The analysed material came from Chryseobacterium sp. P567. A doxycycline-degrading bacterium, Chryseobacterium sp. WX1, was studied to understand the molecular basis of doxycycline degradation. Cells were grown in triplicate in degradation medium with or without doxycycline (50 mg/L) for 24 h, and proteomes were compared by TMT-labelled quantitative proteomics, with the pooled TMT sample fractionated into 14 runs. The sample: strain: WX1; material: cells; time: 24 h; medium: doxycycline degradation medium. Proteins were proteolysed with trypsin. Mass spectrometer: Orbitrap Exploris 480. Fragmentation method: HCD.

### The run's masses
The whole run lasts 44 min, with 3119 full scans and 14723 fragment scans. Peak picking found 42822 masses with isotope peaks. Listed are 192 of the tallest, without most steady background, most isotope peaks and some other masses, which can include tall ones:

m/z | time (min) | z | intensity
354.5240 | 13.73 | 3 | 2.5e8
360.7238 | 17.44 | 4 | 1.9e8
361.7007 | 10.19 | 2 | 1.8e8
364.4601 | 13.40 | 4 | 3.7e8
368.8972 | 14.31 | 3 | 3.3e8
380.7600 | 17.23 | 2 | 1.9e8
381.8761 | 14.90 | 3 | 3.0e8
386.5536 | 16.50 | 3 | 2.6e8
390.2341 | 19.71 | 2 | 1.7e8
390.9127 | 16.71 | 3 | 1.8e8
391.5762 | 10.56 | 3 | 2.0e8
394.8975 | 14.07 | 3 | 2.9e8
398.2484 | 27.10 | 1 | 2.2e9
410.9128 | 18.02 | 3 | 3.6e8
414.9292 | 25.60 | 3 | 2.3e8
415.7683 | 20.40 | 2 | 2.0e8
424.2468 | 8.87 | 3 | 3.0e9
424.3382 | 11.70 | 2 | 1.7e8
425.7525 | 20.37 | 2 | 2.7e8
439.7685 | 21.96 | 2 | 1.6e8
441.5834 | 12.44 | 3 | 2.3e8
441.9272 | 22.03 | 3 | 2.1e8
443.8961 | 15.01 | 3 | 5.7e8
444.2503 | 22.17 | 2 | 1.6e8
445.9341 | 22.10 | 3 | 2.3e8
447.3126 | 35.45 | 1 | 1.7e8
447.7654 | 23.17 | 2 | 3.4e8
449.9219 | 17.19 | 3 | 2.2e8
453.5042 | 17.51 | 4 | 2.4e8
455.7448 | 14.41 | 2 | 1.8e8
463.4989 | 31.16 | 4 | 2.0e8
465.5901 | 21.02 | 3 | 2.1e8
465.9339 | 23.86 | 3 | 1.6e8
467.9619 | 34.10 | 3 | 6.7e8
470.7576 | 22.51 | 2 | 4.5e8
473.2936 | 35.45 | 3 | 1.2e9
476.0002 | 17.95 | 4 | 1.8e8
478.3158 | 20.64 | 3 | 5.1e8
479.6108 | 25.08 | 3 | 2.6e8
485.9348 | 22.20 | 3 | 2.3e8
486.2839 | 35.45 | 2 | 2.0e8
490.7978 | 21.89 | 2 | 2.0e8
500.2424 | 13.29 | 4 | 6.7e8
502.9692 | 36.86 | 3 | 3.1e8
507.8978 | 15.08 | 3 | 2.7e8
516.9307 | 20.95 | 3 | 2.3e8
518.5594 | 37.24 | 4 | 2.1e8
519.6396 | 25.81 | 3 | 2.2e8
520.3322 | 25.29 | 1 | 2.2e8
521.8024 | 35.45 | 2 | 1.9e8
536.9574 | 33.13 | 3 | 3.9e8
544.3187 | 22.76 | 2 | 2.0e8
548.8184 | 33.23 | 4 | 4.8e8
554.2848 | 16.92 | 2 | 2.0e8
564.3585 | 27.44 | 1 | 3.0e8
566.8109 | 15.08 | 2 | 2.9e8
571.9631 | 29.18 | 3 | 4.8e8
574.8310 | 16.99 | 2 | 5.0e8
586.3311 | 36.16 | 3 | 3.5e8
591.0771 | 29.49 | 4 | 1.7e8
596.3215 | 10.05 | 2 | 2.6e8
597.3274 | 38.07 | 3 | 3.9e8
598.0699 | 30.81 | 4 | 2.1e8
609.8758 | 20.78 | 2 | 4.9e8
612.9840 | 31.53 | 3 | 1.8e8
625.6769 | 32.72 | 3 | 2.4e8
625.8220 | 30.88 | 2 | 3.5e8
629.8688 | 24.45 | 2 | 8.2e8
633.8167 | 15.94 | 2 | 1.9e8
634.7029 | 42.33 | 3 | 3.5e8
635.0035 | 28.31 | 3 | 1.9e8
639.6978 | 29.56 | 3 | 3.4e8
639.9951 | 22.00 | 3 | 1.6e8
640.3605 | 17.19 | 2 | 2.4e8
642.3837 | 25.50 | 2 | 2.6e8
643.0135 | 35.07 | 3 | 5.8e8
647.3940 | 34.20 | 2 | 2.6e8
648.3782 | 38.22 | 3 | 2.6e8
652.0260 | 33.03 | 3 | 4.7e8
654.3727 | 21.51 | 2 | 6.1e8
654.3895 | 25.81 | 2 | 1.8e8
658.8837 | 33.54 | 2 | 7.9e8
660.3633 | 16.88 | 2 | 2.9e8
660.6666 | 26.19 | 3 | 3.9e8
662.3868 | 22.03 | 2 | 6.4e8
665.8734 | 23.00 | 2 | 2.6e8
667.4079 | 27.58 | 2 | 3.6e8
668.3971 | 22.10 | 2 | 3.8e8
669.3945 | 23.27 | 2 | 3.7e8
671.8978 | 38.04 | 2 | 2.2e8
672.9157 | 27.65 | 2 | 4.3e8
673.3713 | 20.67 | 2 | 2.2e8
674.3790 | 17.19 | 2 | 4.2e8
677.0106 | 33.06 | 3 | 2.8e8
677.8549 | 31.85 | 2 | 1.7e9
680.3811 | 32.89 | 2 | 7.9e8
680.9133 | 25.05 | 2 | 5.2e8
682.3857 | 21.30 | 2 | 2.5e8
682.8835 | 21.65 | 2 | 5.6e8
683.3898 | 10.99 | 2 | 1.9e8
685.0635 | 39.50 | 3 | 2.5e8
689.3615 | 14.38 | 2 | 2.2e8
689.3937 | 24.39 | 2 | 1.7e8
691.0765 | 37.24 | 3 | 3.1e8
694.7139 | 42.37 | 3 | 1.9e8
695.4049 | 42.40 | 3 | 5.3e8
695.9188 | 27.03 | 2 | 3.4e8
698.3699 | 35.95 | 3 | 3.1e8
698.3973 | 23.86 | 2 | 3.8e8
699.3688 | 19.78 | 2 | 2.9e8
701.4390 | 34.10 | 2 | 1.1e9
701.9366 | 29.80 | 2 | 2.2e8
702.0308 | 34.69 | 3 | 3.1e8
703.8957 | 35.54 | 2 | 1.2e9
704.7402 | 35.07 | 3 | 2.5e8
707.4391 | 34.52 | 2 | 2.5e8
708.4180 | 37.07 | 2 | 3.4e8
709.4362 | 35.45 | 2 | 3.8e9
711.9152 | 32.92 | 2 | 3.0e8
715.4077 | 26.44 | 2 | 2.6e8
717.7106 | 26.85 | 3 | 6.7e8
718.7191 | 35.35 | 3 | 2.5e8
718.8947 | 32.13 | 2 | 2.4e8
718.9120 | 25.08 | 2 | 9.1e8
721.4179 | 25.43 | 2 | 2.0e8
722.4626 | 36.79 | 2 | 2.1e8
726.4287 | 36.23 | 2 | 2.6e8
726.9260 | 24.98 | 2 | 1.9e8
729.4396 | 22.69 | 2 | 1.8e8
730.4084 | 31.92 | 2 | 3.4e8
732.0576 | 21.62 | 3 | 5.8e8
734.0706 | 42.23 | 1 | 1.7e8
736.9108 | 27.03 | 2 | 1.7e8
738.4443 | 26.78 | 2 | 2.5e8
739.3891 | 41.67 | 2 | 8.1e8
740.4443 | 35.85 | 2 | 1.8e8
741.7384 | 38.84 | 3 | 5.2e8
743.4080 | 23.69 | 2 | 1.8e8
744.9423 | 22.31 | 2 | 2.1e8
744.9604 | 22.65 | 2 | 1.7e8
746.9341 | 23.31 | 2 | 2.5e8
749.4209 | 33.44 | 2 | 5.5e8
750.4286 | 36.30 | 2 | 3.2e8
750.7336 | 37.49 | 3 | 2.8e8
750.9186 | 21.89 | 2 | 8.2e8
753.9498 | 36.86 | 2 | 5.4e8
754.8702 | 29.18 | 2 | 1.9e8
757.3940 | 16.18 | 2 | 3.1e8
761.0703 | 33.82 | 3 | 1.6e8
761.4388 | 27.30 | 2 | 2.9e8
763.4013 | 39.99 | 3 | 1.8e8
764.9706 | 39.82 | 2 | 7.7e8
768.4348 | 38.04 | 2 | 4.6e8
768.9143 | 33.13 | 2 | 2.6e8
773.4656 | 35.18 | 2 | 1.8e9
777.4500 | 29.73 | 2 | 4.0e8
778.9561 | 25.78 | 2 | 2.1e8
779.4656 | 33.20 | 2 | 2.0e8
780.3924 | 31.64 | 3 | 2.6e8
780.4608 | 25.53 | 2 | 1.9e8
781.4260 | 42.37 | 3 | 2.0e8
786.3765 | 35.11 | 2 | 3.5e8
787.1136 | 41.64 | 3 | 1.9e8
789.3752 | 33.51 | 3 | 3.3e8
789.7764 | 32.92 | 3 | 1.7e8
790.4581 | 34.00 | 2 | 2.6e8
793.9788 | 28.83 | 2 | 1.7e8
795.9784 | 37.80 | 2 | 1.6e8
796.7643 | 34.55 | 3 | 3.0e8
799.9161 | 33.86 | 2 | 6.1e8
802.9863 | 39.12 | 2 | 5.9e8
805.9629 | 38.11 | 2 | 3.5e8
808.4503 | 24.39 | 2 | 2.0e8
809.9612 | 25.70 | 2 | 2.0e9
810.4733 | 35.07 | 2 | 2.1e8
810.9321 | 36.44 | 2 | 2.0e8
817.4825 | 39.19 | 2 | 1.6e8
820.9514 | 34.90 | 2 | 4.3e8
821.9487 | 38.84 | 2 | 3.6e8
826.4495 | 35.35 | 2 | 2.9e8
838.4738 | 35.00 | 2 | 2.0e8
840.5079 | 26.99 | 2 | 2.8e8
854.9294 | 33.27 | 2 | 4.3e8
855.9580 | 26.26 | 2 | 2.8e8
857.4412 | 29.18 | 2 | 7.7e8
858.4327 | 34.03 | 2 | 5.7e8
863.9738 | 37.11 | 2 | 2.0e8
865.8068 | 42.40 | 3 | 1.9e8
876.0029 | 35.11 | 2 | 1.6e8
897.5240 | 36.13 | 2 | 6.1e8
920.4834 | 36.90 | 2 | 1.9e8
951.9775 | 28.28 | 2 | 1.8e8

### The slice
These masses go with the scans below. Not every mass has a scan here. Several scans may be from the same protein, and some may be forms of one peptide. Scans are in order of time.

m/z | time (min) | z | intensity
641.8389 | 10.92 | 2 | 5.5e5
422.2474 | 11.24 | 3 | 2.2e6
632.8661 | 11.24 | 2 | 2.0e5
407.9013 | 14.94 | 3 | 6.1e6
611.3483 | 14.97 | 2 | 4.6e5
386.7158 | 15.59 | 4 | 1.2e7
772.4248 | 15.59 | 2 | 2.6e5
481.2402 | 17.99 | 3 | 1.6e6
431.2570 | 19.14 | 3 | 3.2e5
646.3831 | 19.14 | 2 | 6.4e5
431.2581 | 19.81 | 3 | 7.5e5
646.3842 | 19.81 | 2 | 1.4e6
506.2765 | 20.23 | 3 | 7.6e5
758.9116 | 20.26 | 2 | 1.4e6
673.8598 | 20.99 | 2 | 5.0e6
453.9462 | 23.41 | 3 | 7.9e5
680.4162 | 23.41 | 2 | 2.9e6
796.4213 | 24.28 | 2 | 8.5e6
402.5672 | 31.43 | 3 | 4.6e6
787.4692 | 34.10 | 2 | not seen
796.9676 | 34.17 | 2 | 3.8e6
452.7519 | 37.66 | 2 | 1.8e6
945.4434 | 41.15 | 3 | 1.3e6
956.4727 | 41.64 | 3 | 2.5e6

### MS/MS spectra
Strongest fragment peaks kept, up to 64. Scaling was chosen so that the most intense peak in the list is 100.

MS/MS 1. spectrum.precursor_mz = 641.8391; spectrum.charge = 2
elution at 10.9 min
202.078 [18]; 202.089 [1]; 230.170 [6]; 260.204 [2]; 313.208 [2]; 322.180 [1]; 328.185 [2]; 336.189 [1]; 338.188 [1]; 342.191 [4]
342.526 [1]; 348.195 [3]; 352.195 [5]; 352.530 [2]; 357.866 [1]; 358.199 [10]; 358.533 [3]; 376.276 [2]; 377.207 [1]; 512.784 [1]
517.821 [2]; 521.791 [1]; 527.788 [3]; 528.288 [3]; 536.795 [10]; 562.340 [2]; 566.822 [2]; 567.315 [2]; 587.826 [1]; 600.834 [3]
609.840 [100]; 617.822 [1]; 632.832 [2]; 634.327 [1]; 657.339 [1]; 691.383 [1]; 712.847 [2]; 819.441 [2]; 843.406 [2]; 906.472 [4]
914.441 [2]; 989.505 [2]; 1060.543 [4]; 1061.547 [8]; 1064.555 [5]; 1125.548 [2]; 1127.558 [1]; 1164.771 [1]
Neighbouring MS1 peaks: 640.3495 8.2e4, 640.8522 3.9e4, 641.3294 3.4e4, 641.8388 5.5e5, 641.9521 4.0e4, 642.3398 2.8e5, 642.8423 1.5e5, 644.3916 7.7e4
Interpreted peaks: 609.840 -> prec-CH4SO²⁺ | 230.170 -> intact tag | 906.472 -> y6 | 376.276 -> y1 | 819.441 -> y5 | 562.340 -> y3 | 843.406 -> b6-CH4SO | 632.832 -> prec-H2O²⁺ | 657.339 -> b4-CH4SO | 691.383 -> y4 | 377.207 -> b1
Top hit: [TMT6plex]-M[Oxidation]SQEGEK[TMT6plex] (high)

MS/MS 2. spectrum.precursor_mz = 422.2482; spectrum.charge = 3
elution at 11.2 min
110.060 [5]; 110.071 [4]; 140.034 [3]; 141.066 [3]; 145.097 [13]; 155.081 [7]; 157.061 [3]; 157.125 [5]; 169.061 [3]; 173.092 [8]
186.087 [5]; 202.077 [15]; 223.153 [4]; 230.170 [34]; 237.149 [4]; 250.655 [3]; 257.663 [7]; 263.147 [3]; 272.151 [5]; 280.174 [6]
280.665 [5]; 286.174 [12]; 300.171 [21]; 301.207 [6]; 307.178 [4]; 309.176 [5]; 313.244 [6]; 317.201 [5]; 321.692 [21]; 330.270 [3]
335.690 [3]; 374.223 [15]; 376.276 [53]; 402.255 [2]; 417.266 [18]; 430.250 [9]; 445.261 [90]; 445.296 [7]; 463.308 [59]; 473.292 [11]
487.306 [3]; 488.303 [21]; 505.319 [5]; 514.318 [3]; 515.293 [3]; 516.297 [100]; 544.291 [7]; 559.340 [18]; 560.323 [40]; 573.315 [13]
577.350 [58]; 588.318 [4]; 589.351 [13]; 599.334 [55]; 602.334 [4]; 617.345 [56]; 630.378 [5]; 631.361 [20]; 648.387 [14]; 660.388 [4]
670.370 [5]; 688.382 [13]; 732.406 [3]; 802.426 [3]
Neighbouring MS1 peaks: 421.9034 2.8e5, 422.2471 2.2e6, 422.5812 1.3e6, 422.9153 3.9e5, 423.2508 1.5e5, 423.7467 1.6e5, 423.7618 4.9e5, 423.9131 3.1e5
Interpreted peaks: 516.297 -> b4 | 445.261 -> b3 | 463.308 -> y2 | 577.350 -> y3 | 617.345 -> b5 | 599.334 -> b5-H2O | 376.276 -> y1 | 560.323 -> y3-NH3 | 230.170 -> intact tag | 488.303 -> a4 | 631.361 -> y4-NH3 | 559.340 -> y3-H2O | 417.266 -> a3 | 374.223 -> b2 | 648.387 -> y4 | 688.382 -> b6 | 145.097 -> int AT-CO | 589.351 -> a5 | 173.092 -> int AT | 155.081 -> int AT-H2O | 445.296 -> y2-H2O | 280.174 -> y3-H2O²⁺ | 186.087 -> int AN | 630.378 -> y4-H2O | 280.665 -> y3-NH3²⁺ | 317.201 -> b1 | 670.370 -> b6-H2O | 660.388 -> a6 | 223.153 -> y2-H2O²⁺ | 802.426 -> b7 | 732.406 -> y5-NH3
Top hit: [TMT6plex]-SGAATANSK[TMT6plex] (very high)

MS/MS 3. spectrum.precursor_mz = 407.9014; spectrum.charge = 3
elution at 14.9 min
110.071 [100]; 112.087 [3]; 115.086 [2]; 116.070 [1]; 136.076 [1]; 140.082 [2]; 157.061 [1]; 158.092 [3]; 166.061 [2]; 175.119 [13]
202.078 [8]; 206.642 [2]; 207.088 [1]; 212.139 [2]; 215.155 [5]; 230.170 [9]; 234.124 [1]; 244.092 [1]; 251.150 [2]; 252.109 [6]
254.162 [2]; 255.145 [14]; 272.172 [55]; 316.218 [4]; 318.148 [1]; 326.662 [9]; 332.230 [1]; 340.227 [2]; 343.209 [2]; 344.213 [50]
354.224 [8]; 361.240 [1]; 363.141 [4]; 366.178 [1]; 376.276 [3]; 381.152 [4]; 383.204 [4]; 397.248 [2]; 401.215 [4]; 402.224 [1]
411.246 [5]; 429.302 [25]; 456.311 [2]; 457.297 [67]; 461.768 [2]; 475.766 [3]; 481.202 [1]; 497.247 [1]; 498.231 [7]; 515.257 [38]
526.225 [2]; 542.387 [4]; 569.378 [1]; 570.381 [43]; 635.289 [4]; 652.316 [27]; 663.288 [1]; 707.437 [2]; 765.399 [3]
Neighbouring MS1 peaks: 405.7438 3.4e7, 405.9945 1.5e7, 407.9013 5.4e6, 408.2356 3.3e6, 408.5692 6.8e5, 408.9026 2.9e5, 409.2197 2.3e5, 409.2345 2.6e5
Interpreted peaks: 110.071 -> imm H | 457.297 -> b2 | 272.172 -> y2 | 344.213 -> b1 | 570.381 -> b3 | 515.257 -> y4 | 652.316 -> y5 | 429.302 -> a2 | 255.145 -> y2-NH3 | 175.119 -> y1 | 326.662 -> y5²⁺ | 230.170 -> intact tag | 354.224 -> b4²⁺ | 498.231 -> y4-NH3 | 252.109 -> int HN | 411.246 -> b5²⁺ | 401.215 -> y3 | 542.387 -> a3 | 381.152 -> int HNE | 635.289 -> y5-NH3 | 383.204 -> y6²⁺ | 363.141 -> int HNE-H2O | 316.218 -> a1 | 765.399 -> y6 | 475.766 -> b6²⁺ | 158.092 -> y1-NH3 | 112.087 -> imm R-NH3 | 251.150 -> int LH | 254.162 -> y2-H2O | 707.437 -> b4 | 402.224 -> prec-NH3³⁺ | 244.092 -> int NE | 318.148 -> y5-NH3²⁺ | 497.247 -> y4-H2O
Top hit: [TMT6plex]-NILHNEPR (very high)

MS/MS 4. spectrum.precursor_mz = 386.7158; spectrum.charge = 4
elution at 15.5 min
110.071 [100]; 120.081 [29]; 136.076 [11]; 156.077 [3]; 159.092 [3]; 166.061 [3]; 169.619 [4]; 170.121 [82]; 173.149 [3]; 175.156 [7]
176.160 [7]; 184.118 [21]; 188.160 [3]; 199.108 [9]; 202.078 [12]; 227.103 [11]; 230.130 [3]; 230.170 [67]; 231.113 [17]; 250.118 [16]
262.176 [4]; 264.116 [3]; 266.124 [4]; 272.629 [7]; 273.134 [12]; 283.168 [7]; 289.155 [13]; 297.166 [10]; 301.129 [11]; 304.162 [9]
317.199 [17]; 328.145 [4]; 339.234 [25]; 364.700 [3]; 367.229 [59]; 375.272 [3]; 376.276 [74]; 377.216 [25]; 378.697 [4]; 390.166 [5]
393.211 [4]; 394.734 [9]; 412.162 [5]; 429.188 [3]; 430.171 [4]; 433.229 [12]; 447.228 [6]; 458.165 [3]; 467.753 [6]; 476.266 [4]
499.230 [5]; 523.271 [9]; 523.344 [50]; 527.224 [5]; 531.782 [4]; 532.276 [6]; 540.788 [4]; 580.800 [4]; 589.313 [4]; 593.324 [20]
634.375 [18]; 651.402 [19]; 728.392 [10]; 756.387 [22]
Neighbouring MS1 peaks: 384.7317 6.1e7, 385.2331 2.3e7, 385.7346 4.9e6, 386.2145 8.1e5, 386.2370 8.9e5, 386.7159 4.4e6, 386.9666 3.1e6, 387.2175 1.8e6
Interpreted peaks: 110.071 -> imm H | 376.276 -> y1 | 230.170 -> intact tag | 367.229 -> b1 | 523.344 -> y2 | 120.081 -> imm F | 339.234 -> a1 | 756.387 -> b4 | 184.118 -> b1²⁺ | 593.324 -> b3 | 651.402 -> y3 | 634.375 -> y3-NH3 | 273.134 -> int YH-CO | 227.103 -> int PE | 301.129 -> int YH | 136.076 -> imm Y | 728.392 -> a4 | 297.166 -> b3²⁺ | 394.734 -> y4²⁺ | 199.108 -> int PE-CO | 532.276 -> y6-NH3²⁺ | 447.228 -> b5²⁺ | 467.753 -> y5-NH3²⁺ | 390.166 -> int PEY | 527.224 -> int PEYH | 412.162 -> int EYH-H2O | 540.788 -> y6²⁺ | 476.266 -> y5²⁺ | 266.124 -> int HQ | 531.782 -> y6-H2O²⁺ | 262.176 -> y2²⁺ | 580.800 -> y7-NH3²⁺ | 393.211 -> y7³⁺ | 589.313 -> y7²⁺ | 378.697 -> b4²⁺ | 430.171 -> int EYH | 429.188 -> int YHQ
Top hit: [TMT6plex]-HPEYHQFK[TMT6plex] (very high)

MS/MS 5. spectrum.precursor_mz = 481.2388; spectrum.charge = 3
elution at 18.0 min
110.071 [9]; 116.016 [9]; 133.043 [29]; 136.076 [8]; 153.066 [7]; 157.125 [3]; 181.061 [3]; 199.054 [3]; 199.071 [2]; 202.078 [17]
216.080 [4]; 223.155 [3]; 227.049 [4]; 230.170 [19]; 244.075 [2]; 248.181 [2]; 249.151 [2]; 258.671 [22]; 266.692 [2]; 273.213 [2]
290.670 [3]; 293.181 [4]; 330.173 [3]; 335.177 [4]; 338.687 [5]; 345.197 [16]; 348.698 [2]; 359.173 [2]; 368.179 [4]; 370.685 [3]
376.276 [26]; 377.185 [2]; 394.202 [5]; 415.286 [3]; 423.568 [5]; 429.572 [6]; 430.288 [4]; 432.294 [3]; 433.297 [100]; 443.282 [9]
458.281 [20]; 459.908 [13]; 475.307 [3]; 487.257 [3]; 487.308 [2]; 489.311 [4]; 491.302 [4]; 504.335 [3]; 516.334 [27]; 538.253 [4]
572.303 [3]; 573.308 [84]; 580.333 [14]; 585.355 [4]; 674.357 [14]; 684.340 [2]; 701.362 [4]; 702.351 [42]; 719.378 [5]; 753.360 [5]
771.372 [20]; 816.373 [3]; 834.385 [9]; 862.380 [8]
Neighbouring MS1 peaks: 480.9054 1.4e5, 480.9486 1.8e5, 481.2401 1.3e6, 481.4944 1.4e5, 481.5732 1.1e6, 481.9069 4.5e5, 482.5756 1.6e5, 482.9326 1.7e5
Interpreted peaks: 433.297 -> y2 | 573.308 -> b3 | 702.351 -> b4 | 133.043 -> imm C(cam) | 516.334 -> y3-CH4SO | 376.276 -> y1 | 258.671 -> y3-CH4SO²⁺ | 458.281 -> b2 | 230.170 -> intact tag | 345.197 -> b1 | 674.357 -> a4 | 580.333 -> y3 | 459.908 -> prec-CH4SO³⁺ | 834.385 -> a5 | 862.380 -> b5 | 338.687 -> y4-CH4SO²⁺ | 430.288 -> a2 | 370.685 -> y4²⁺ | 290.670 -> y3²⁺ | 415.286 -> y2-H2O | 684.340 -> b4-H2O
Top hit: [TMT6plex]-DLDEC[Carbamidomethyl]M[Oxidation]GK[TMT6plex] (very high)

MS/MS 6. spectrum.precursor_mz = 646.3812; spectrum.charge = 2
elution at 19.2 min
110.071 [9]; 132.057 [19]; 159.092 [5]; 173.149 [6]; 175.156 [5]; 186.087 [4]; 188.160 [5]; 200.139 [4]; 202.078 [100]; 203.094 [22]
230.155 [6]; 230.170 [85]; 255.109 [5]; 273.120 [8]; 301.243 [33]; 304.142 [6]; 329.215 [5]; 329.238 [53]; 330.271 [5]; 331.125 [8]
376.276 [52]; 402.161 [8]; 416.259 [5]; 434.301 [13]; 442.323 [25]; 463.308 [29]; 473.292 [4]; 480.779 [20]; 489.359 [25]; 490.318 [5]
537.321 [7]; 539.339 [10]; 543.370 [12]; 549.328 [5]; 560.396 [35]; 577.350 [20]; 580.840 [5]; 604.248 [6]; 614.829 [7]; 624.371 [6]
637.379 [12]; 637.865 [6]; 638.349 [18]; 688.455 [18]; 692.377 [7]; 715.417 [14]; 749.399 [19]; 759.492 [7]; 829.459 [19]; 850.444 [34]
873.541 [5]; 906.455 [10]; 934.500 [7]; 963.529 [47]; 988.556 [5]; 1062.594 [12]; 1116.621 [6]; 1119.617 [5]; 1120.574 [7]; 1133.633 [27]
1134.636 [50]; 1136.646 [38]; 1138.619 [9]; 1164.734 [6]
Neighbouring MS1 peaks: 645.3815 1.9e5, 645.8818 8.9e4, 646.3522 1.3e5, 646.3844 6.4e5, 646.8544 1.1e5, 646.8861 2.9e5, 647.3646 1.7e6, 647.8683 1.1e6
Interpreted peaks: 230.170 -> intact tag | 329.238 -> b1 | 376.276 -> y1 | 963.529 -> y7 | 850.444 -> y6 | 301.243 -> a1 | 463.308 -> y2 | 442.323 -> b2 | 577.350 -> y3 | 829.459 -> b6 | 749.399 -> y5 | 715.417 -> b5 | 543.370 -> b3 | 637.379 -> prec-H2O²⁺ | 692.377 -> y4 | 637.865 -> prec-NH3²⁺
Top hit: [TMT6plex]-VITGN[Deamidated]NSK[TMT6plex] (high)

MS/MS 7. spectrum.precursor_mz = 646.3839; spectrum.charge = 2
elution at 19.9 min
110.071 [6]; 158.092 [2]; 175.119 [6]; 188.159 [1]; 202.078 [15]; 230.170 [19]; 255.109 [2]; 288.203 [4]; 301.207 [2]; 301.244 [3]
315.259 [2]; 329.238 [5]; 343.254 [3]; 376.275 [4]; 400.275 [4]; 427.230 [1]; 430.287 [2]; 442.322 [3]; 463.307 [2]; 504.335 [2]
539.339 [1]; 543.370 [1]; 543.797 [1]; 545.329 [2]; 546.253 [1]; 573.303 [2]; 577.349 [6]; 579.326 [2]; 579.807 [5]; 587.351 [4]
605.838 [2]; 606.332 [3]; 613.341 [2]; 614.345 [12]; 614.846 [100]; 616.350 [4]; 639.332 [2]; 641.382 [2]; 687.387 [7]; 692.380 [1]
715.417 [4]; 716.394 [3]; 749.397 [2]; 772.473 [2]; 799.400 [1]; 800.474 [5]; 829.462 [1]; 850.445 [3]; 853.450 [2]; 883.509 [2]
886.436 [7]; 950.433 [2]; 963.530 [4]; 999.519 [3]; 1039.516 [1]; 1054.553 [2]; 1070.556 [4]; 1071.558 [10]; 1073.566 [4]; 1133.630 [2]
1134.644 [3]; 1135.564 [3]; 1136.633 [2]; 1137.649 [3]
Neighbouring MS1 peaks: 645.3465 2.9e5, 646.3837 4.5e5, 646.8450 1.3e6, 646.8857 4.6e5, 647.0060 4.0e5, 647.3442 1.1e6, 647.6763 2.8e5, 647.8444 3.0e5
Same precursor as scan 6. Shared peaks include scan 6's b6, y1, y2, y3, y4, y5, y6 and y7.
Interpreted peaks: 230.170 -> intact tag | 577.349 -> y3 | 329.238 -> b1 | 963.530 -> y7 | 715.417 -> b5 | 376.275 -> y1 | 301.244 -> a1 | 850.445 -> y6 | 442.322 -> b2 | 463.307 -> y2 | 749.397 -> y5 | 543.370 -> b3 | 829.462 -> b6 | 692.380 -> y4
Top hit: [TMT6plex]-VITGN[Deamidated]NSK[TMT6plex] (high)

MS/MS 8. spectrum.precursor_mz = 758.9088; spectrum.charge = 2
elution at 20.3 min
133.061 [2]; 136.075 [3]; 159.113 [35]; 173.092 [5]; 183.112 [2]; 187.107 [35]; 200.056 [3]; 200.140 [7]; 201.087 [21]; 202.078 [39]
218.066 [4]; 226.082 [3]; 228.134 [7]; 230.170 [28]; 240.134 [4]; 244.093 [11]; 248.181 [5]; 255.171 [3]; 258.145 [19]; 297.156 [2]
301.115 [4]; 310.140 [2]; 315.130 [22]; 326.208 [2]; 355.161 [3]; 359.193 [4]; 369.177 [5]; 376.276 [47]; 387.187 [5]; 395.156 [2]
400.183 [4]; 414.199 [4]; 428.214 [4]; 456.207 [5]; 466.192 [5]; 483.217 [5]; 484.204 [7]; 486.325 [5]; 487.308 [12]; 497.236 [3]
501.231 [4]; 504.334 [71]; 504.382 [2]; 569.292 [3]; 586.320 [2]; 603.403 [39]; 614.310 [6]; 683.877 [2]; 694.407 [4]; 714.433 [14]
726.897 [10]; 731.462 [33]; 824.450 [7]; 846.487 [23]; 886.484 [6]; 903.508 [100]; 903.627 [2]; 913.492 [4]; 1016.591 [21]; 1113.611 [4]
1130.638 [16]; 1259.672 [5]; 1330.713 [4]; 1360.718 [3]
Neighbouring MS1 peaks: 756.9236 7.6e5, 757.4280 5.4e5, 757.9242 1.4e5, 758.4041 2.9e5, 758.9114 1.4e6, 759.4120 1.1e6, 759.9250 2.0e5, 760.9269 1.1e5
Interpreted peaks: 903.508 -> y6 | 504.334 -> y2 | 376.276 -> y1 | 603.403 -> y3 | 187.107 -> b2 | 159.113 -> a2 | 731.462 -> y4 | 230.170 -> intact tag | 846.487 -> y5 | 315.130 -> int AEN | 201.087 -> int AE | 1016.591 -> y7 | 258.145 -> b3 | 1130.638 -> y8 | 714.433 -> y4-NH3 | 487.308 -> y2-NH3 | 244.093 -> int EN | 200.140 -> int NL-CO | 228.134 -> int NL | 484.204 -> b5-NH3 | 886.484 -> y6-NH3 | 614.310 -> b6 | 483.217 -> b5-H2O | 369.177 -> b4-H2O | 1259.672 -> y9 | 387.187 -> b4 | 486.325 -> y2-H2O | 173.092 -> int AE-CO | 1330.713 -> y10 | 301.115 -> int GDQ | 428.214 -> int AENL | 400.183 -> int NLGD | 501.231 -> b5 | 414.199 -> int VAEN | 1113.611 -> y8-NH3 | 359.193 -> a4 | 240.134 -> b3-H2O | 226.082 -> int EN-H2O | 586.320 -> a6
Top hit: SVAENLGDQVQK[TMT6plex] (very high)

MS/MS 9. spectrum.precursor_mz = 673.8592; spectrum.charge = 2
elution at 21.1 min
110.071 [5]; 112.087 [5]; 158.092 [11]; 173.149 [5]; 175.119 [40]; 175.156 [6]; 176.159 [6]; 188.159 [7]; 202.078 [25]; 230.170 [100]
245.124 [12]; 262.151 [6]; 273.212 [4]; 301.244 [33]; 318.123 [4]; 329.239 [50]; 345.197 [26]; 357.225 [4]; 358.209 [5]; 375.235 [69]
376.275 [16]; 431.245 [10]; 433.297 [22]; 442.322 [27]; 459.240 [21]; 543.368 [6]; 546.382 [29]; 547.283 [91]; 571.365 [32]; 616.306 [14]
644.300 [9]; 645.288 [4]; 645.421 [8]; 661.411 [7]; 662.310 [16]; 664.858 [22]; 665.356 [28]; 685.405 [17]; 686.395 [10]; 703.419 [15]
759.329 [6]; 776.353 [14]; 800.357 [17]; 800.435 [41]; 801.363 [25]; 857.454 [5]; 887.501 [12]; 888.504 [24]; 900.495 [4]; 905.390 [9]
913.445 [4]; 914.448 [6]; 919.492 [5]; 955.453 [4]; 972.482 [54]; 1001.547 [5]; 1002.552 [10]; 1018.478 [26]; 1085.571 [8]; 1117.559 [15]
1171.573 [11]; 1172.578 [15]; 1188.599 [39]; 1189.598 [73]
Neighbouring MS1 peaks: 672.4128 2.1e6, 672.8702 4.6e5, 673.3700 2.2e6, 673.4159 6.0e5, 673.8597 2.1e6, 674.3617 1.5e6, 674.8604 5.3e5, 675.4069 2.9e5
Interpreted peaks: 230.170 -> intact tag | 547.283 -> y5 | 375.235 -> y3 | 972.482 -> b7 | 329.239 -> b1 | 800.435 -> b5 | 175.119 -> y1 | 301.244 -> a1 | 571.365 -> b3 | 665.356 -> prec-H2O²⁺ isotope | 442.322 -> b2 | 1018.478 -> y9 | 664.858 -> prec-H2O²⁺ | 685.405 -> b4 | 662.310 -> y6 | 776.353 -> y7 | 245.124 -> y2-NH3 | 158.092 -> y1-NH3 | 644.300 -> y6-H2O | 905.390 -> y8 | 1085.571 -> b8 | 262.151 -> y2 | 543.368 -> a3 | 759.329 -> y7-NH3 | 112.087 -> imm R-NH3 | 857.454 -> b6 | 358.209 -> y3-NH3 | 955.453 -> b7-NH3 | 645.288 -> y6-NH3 | 357.225 -> y3-H2O
Top hit: [TMT6plex]-VLENN[Deamidated]GDLSR (very high)

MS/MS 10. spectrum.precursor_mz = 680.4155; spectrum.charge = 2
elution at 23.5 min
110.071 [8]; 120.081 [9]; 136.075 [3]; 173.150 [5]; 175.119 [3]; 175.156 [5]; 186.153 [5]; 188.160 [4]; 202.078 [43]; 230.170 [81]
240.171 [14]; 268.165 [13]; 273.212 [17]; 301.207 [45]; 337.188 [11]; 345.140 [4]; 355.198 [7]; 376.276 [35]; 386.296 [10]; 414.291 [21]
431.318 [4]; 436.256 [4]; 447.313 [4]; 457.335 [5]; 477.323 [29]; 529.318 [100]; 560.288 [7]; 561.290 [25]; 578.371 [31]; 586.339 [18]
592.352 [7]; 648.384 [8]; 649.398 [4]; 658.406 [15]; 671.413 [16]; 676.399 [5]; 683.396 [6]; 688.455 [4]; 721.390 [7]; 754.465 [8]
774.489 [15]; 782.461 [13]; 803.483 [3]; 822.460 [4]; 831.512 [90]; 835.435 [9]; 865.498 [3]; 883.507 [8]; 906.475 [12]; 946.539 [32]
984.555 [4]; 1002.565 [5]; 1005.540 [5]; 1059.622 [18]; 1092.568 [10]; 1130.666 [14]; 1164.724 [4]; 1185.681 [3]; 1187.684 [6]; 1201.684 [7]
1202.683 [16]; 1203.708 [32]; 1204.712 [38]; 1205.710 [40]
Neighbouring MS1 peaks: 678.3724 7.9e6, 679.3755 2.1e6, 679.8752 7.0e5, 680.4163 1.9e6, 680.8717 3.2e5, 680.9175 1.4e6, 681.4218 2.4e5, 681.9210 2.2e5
Interpreted peaks: 529.318 -> b3 | 831.512 -> y6 | 230.170 -> intact tag | 301.207 -> b1 | 376.276 -> y1 | 946.539 -> y7 | 578.371 -> y3 | 477.323 -> y2 | 414.291 -> b2 | 1059.622 -> y8 | 586.339 -> b4 | 273.212 -> a1 | 671.413 -> prec-H2O²⁺ | 774.489 -> y5 | 782.461 -> b6 | 386.296 -> a2 | 754.465 -> a6 | 883.507 -> b7 | 355.198 -> int GPVT | 683.396 -> b5 | 984.555 -> b8 | 865.498 -> b7-H2O
Top hit: [TMT6plex]-AIN[Deamidated]GPVTTK[TMT6plex] (very high)

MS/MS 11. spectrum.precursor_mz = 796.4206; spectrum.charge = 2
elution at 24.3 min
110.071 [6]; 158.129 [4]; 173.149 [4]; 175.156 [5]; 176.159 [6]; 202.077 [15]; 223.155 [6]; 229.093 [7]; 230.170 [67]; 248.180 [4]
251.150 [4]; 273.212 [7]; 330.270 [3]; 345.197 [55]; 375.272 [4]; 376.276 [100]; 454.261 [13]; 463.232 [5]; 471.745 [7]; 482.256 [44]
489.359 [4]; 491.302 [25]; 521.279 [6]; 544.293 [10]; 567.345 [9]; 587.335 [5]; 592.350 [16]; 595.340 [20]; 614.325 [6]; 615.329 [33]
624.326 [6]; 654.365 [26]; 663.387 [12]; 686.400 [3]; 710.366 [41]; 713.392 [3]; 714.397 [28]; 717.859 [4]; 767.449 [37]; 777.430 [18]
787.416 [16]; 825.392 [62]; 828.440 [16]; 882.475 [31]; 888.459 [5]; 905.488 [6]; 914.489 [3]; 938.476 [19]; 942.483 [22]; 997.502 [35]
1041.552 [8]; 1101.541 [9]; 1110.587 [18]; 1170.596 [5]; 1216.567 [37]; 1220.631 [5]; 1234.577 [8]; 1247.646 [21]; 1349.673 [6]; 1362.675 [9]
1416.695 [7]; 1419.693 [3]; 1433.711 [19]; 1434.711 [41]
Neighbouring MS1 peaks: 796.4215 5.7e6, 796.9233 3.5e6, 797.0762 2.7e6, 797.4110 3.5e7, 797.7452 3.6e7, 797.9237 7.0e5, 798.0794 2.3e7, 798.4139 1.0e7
Interpreted peaks: 376.276 -> y1 | 230.170 -> intact tag | 825.392 -> b5 | 345.197 -> b1 | 482.256 -> b2 | 710.366 -> b4 | 1216.567 -> b8 | 767.449 -> y4 | 997.502 -> y6 | 882.475 -> y5 | 654.365 -> y3 | 491.302 -> y2 | 1247.646 -> y8 | 595.340 -> b3 | 938.476 -> b6 | 1110.587 -> y7 | 787.416 -> prec-H2O²⁺ | 454.261 -> a2 | 1101.541 -> b7 | 567.345 -> a3 | 624.326 -> y8²⁺ | 223.155 -> int HI-CO | 110.071 -> imm H | 251.150 -> int HI
Top hit: [TMT6plex]-DHIDDIYDK[TMT6plex] (very high)

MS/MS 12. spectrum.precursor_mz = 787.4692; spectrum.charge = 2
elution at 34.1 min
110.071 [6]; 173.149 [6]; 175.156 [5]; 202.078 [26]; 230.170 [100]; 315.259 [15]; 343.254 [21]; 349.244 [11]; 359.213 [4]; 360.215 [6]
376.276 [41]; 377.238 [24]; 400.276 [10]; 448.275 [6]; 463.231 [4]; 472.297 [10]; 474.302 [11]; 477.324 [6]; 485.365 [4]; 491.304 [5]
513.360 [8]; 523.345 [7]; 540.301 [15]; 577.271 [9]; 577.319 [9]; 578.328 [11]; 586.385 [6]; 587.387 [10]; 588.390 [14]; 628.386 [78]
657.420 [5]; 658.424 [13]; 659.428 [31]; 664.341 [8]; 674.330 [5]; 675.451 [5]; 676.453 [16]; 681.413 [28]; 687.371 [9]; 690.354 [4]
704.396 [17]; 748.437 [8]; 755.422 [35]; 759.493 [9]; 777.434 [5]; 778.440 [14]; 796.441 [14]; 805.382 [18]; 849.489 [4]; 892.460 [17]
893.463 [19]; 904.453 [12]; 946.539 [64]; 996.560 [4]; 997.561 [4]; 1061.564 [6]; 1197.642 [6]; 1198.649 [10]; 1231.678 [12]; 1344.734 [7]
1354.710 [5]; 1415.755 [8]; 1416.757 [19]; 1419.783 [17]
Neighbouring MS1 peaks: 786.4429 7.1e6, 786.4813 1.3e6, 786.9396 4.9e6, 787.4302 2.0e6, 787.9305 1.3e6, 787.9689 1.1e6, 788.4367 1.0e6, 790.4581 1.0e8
Interpreted peaks: 230.170 -> intact tag | 628.386 -> b4 | 946.539 -> y7 | 376.276 -> y1 | 343.254 -> b1 | 315.259 -> a1 | 1231.678 -> y10 | 578.328 -> y3 | 1198.649 -> b10 | 400.276 -> b2 | 513.360 -> b3 | 748.437 -> y5 | 1061.564 -> y8 | 491.304 -> y2 | 849.489 -> y6 | 485.365 -> a3
Top hit: [TMT6plex]-IGLDPTGLSDK[TMT6plex] (high)

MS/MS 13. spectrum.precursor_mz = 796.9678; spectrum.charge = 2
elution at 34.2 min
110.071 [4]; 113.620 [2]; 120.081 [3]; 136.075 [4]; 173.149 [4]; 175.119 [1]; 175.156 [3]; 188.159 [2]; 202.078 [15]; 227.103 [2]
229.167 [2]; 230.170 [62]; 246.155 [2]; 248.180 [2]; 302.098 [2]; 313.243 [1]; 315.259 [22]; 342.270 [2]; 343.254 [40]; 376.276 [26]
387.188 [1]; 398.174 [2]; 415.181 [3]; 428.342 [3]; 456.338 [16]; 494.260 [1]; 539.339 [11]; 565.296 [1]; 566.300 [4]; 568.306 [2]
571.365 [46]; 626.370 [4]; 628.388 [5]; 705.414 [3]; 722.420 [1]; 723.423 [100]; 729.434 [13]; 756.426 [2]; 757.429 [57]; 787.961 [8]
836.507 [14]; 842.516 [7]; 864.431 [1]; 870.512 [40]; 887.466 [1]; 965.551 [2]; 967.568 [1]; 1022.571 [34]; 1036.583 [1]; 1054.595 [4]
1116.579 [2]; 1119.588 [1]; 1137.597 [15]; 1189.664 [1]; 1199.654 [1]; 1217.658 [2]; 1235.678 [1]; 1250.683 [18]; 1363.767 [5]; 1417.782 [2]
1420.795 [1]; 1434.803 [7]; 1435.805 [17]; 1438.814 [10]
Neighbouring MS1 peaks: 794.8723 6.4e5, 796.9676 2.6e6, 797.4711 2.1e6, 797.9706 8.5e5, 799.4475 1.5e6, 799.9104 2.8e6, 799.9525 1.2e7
Interpreted peaks: 723.423 -> y4 | 230.170 -> intact tag | 757.429 -> b5 | 571.365 -> b3 | 343.254 -> b1 | 870.512 -> b6 | 1022.571 -> y7 | 376.276 -> y1 | 315.259 -> a1 | 1250.683 -> y9 | 456.338 -> b2 | 1137.597 -> y8 | 836.507 -> y5 | 729.434 -> a5 | 539.339 -> y2 | 787.961 -> prec-H2O²⁺ | 842.516 -> a6 | 628.388 -> b4 | 1054.595 -> b8 | 626.370 -> y3 | 136.075 -> imm Y | 428.342 -> a2 | 705.414 -> y4-H2O | 415.181 -> int IN[Deamidated]GE | 1217.658 -> b9 | 965.551 -> y6 | 302.098 -> int N[Deamidated]GE | 1036.583 -> b8-H2O | 967.568 -> b7 | 1189.664 -> a9 | 1119.588 -> y8-H2O | 1199.654 -> b9-H2O
Top hit: [TMT6plex]-IIN[Deamidated]GEIPSYK[TMT6plex] (very high)

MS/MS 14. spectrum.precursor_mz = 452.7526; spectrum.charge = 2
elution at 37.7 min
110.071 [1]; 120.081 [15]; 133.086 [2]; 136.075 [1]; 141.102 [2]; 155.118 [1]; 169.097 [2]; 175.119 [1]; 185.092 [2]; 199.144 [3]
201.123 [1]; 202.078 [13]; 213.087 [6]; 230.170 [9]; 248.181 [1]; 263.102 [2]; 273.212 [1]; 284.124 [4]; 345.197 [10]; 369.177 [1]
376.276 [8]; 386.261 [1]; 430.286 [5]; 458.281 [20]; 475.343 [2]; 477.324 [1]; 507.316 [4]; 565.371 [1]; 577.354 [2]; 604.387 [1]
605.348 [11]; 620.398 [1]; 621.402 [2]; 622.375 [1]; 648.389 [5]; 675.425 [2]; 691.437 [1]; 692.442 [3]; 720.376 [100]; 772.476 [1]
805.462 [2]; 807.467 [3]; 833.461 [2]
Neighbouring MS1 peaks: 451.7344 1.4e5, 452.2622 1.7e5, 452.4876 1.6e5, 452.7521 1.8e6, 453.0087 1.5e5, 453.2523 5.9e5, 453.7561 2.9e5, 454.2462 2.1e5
Interpreted peaks: none made
Top hit: not identified

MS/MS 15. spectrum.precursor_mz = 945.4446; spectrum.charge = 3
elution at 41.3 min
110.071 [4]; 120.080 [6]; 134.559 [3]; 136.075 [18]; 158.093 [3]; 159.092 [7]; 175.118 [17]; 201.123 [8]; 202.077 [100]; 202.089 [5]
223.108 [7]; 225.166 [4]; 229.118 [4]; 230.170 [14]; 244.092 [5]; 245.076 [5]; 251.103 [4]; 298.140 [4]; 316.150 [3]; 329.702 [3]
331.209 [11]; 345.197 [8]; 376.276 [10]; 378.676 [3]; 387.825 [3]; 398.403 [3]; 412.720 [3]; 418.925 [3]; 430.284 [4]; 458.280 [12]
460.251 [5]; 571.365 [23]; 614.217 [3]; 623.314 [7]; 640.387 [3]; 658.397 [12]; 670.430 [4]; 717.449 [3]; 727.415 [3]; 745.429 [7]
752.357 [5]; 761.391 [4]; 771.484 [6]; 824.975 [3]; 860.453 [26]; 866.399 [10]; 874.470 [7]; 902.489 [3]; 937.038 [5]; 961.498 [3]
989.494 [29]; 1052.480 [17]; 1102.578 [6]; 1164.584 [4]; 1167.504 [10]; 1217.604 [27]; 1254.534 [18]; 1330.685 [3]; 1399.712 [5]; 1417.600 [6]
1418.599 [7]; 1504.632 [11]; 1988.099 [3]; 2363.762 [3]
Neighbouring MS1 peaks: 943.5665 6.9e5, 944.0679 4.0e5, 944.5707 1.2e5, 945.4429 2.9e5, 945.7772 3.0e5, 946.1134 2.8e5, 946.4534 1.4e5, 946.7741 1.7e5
Interpreted peaks: 1217.604 -> b9 | 136.075 -> imm Y | 1254.534 -> y10 | 1052.480 -> y8 | 175.118 -> y1 | 230.170 -> intact tag | 1504.632 -> y12 | 1167.504 -> y9 | 866.399 -> y7 | 345.197 -> b1 | 623.314 -> y5 | 159.092 -> imm W | 1418.599 -> y11 isotope | 1417.600 -> y11 | 1399.712 -> b11-H2O | 752.357 -> y6 | 460.251 -> y4 | 1330.685 -> b10 | 158.093 -> y1-NH3
Top hit: [TMT6plex]-DVLSSDELEISYSN[Deamidated]WNEYN[Deamidated]GIR (high)

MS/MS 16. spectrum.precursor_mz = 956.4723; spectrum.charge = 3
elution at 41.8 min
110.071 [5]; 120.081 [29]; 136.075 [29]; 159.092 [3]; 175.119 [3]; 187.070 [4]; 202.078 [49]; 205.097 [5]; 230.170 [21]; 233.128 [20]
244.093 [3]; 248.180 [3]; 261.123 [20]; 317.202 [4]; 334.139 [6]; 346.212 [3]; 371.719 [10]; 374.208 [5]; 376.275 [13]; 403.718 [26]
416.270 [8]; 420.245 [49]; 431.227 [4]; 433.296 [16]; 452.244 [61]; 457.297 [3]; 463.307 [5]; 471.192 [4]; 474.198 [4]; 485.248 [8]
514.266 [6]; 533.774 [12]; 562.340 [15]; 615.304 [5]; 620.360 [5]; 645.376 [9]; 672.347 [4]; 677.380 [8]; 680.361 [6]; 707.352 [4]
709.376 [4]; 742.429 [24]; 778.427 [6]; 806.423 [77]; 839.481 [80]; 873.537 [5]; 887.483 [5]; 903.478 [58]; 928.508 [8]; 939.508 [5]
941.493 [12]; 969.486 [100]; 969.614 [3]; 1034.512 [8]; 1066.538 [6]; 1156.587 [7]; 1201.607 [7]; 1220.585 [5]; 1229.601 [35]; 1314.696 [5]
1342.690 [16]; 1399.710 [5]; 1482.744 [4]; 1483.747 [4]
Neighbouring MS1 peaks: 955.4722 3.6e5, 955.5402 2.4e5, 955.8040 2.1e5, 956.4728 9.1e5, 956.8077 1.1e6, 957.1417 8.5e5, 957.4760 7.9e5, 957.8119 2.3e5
Interpreted peaks: 969.486 -> b7 | 839.481 -> y6-CH4SO | 806.423 -> b6 | 452.244 -> y6²⁺ | 903.478 -> y6 | 420.245 -> y6-CH4SO²⁺ | 1229.601 -> b9 | 136.075 -> imm Y | 120.081 -> imm F | 403.718 -> y5²⁺ | 742.429 -> y5-CH4SO | 230.170 -> intact tag | 261.123 -> int YP | 233.128 -> int YP-CO | 433.296 -> y2 | 1342.690 -> b10 | 562.340 -> y3 | 376.275 -> y1 | 941.493 -> a7 | 371.719 -> y5-CH4SO²⁺ | 645.376 -> y4-CH4SO | 677.380 -> b5 | 416.270 -> b2 | 1034.512 -> y7 | 1156.587 -> y9-CH4SO | 1201.607 -> a9 | 1066.538 -> b8 | 778.427 -> a6 | 334.139 -> int FGE | 1399.710 -> b11 | 374.208 -> int PYI | 1314.696 -> a10 | 620.360 -> b4 | 205.097 -> int FG | 1220.585 -> y9 | 317.202 -> b1 | 1483.747 -> b12-H2O isotope | 709.376 -> y4 | 471.192 -> int PPM[Oxidation]E | 187.070 -> int GE | 431.227 -> int PYIG | 1482.744 -> b12-H2O | 244.093 -> int GGE
Top hit: [TMT6plex]-SVFGGEYPYIGTFGEMPPM[Oxidation]EGK[TMT6plex] (very high)

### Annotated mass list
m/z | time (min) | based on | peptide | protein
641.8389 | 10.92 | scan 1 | [TMT6plex]-M[Oxidation]SQEGEK[TMT6plex] | Translocation/assembly module TamB (A0A411DQ54)
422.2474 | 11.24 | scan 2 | [TMT6plex]-SGAATANSK[TMT6plex] | Ferric siderophore ABC transporter substrate-binding protein (A0A411DS07)
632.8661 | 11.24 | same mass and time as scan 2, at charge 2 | [TMT6plex]-SGAATANSK[TMT6plex] | Ferric siderophore ABC transporter substrate-binding protein (A0A411DS07)
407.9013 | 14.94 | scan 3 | [TMT6plex]-NILHNEPR | Oxidoreductase (A0A0N0ZUK2)
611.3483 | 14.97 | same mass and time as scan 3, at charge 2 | [TMT6plex]-NILHNEPR | Oxidoreductase (A0A0N0ZUK2)
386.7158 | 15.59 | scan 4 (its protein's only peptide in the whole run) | [TMT6plex]-HPEYHQFK[TMT6plex] | Carboxypeptidase-like regulatory domain-containing protein (A0A411DQE6) (rests on one peptide)
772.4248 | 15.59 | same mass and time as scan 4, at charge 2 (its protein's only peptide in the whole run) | [TMT6plex]-HPEYHQFK[TMT6plex] | Carboxypeptidase-like regulatory domain-containing protein (A0A411DQE6) (rests on one peptide)
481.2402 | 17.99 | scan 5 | [TMT6plex]-DLDEC[Carbamidomethyl]M[Oxidation]GK[TMT6plex] | Type VI secretion system transmembrane protein TssO (A0A411DN62)
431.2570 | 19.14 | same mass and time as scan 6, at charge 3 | [TMT6plex]-VITGN[Deamidated]NSK[TMT6plex] | Ferric siderophore ABC transporter substrate-binding protein (A0A411DS07)
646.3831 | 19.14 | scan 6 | [TMT6plex]-VITGN[Deamidated]NSK[TMT6plex] | Ferric siderophore ABC transporter substrate-binding protein (A0A411DS07)
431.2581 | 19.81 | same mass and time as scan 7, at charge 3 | [TMT6plex]-VITGN[Deamidated]NSK[TMT6plex] | Ferric siderophore ABC transporter substrate-binding protein (A0A411DS07)
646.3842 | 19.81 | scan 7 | [TMT6plex]-VITGN[Deamidated]NSK[TMT6plex] | Ferric siderophore ABC transporter substrate-binding protein (A0A411DS07)
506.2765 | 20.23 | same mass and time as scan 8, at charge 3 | SVAENLGDQVQK[TMT6plex] | Translocation/assembly module TamB (A0A411DQ54)
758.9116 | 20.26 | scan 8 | SVAENLGDQVQK[TMT6plex] | Translocation/assembly module TamB (A0A411DQ54)
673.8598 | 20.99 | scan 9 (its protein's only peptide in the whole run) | [TMT6plex]-VLENN[Deamidated]GDLSR | Deoxyuridine 5'-triphosphate nucleotidohydrolase (A0A411DHZ6) (rests on one peptide)
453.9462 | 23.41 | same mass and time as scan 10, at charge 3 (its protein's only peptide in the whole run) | [TMT6plex]-AIN[Deamidated]GPVTTK[TMT6plex] | Uncharacterized protein (A0A411DIM0) (rests on one peptide)
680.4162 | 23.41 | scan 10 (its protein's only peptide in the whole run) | [TMT6plex]-AIN[Deamidated]GPVTTK[TMT6plex] | Uncharacterized protein (A0A411DIM0) (rests on one peptide)
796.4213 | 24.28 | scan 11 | [TMT6plex]-DHIDDIYDK[TMT6plex] | Type VI secretion system transmembrane protein TssO (A0A411DN62)
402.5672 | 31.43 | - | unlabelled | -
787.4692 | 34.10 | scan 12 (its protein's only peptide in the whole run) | [TMT6plex]-IGLDPTGLSDK[TMT6plex] | Beta-glucosidase (A0A411DII1) (rests on one peptide)
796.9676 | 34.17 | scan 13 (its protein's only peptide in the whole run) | [TMT6plex]-IIN[Deamidated]GEIPSYK[TMT6plex] | HIT family protein (A0A411DSL3) (rests on one peptide)
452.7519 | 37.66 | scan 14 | unlabelled | -
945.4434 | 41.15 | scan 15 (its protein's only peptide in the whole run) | [TMT6plex]-DVLSSDELEISYSN[Deamidated]WNEYN[Deamidated]GIR | DUF4292 domain-containing protein (A0A0N1KT80) (rests on one peptide)
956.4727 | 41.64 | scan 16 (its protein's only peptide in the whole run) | [TMT6plex]-SVFGGEYPYIGTFGEMPPM[Oxidation]EGK[TMT6plex] | VOC family protein (A0A411DIH7) (rests on one peptide)

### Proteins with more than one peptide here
- Scans 1 and 8: 2 peptides of Translocation/assembly module TamB (EU348_15215, A0A411DQ54, Chryseobacterium indologenes). These scans cover residues 15-26 and 1404-1410 of its 1596 residues.
- Scans 2, 6 and 7: 2 peptides of Ferric siderophore ABC transporter substrate-binding protein (EU348_18870, A0A411DS07, Chryseobacterium indologenes). These scans cover residues 117-124 and 153-161 of its 296 residues.
- Scans 5 and 11: 2 peptides of Type VI secretion system transmembrane protein TssO (EU348_11665, A0A411DN62, Chryseobacterium indologenes). These scans cover residues 69-77 and 148-155 of its 178 residues.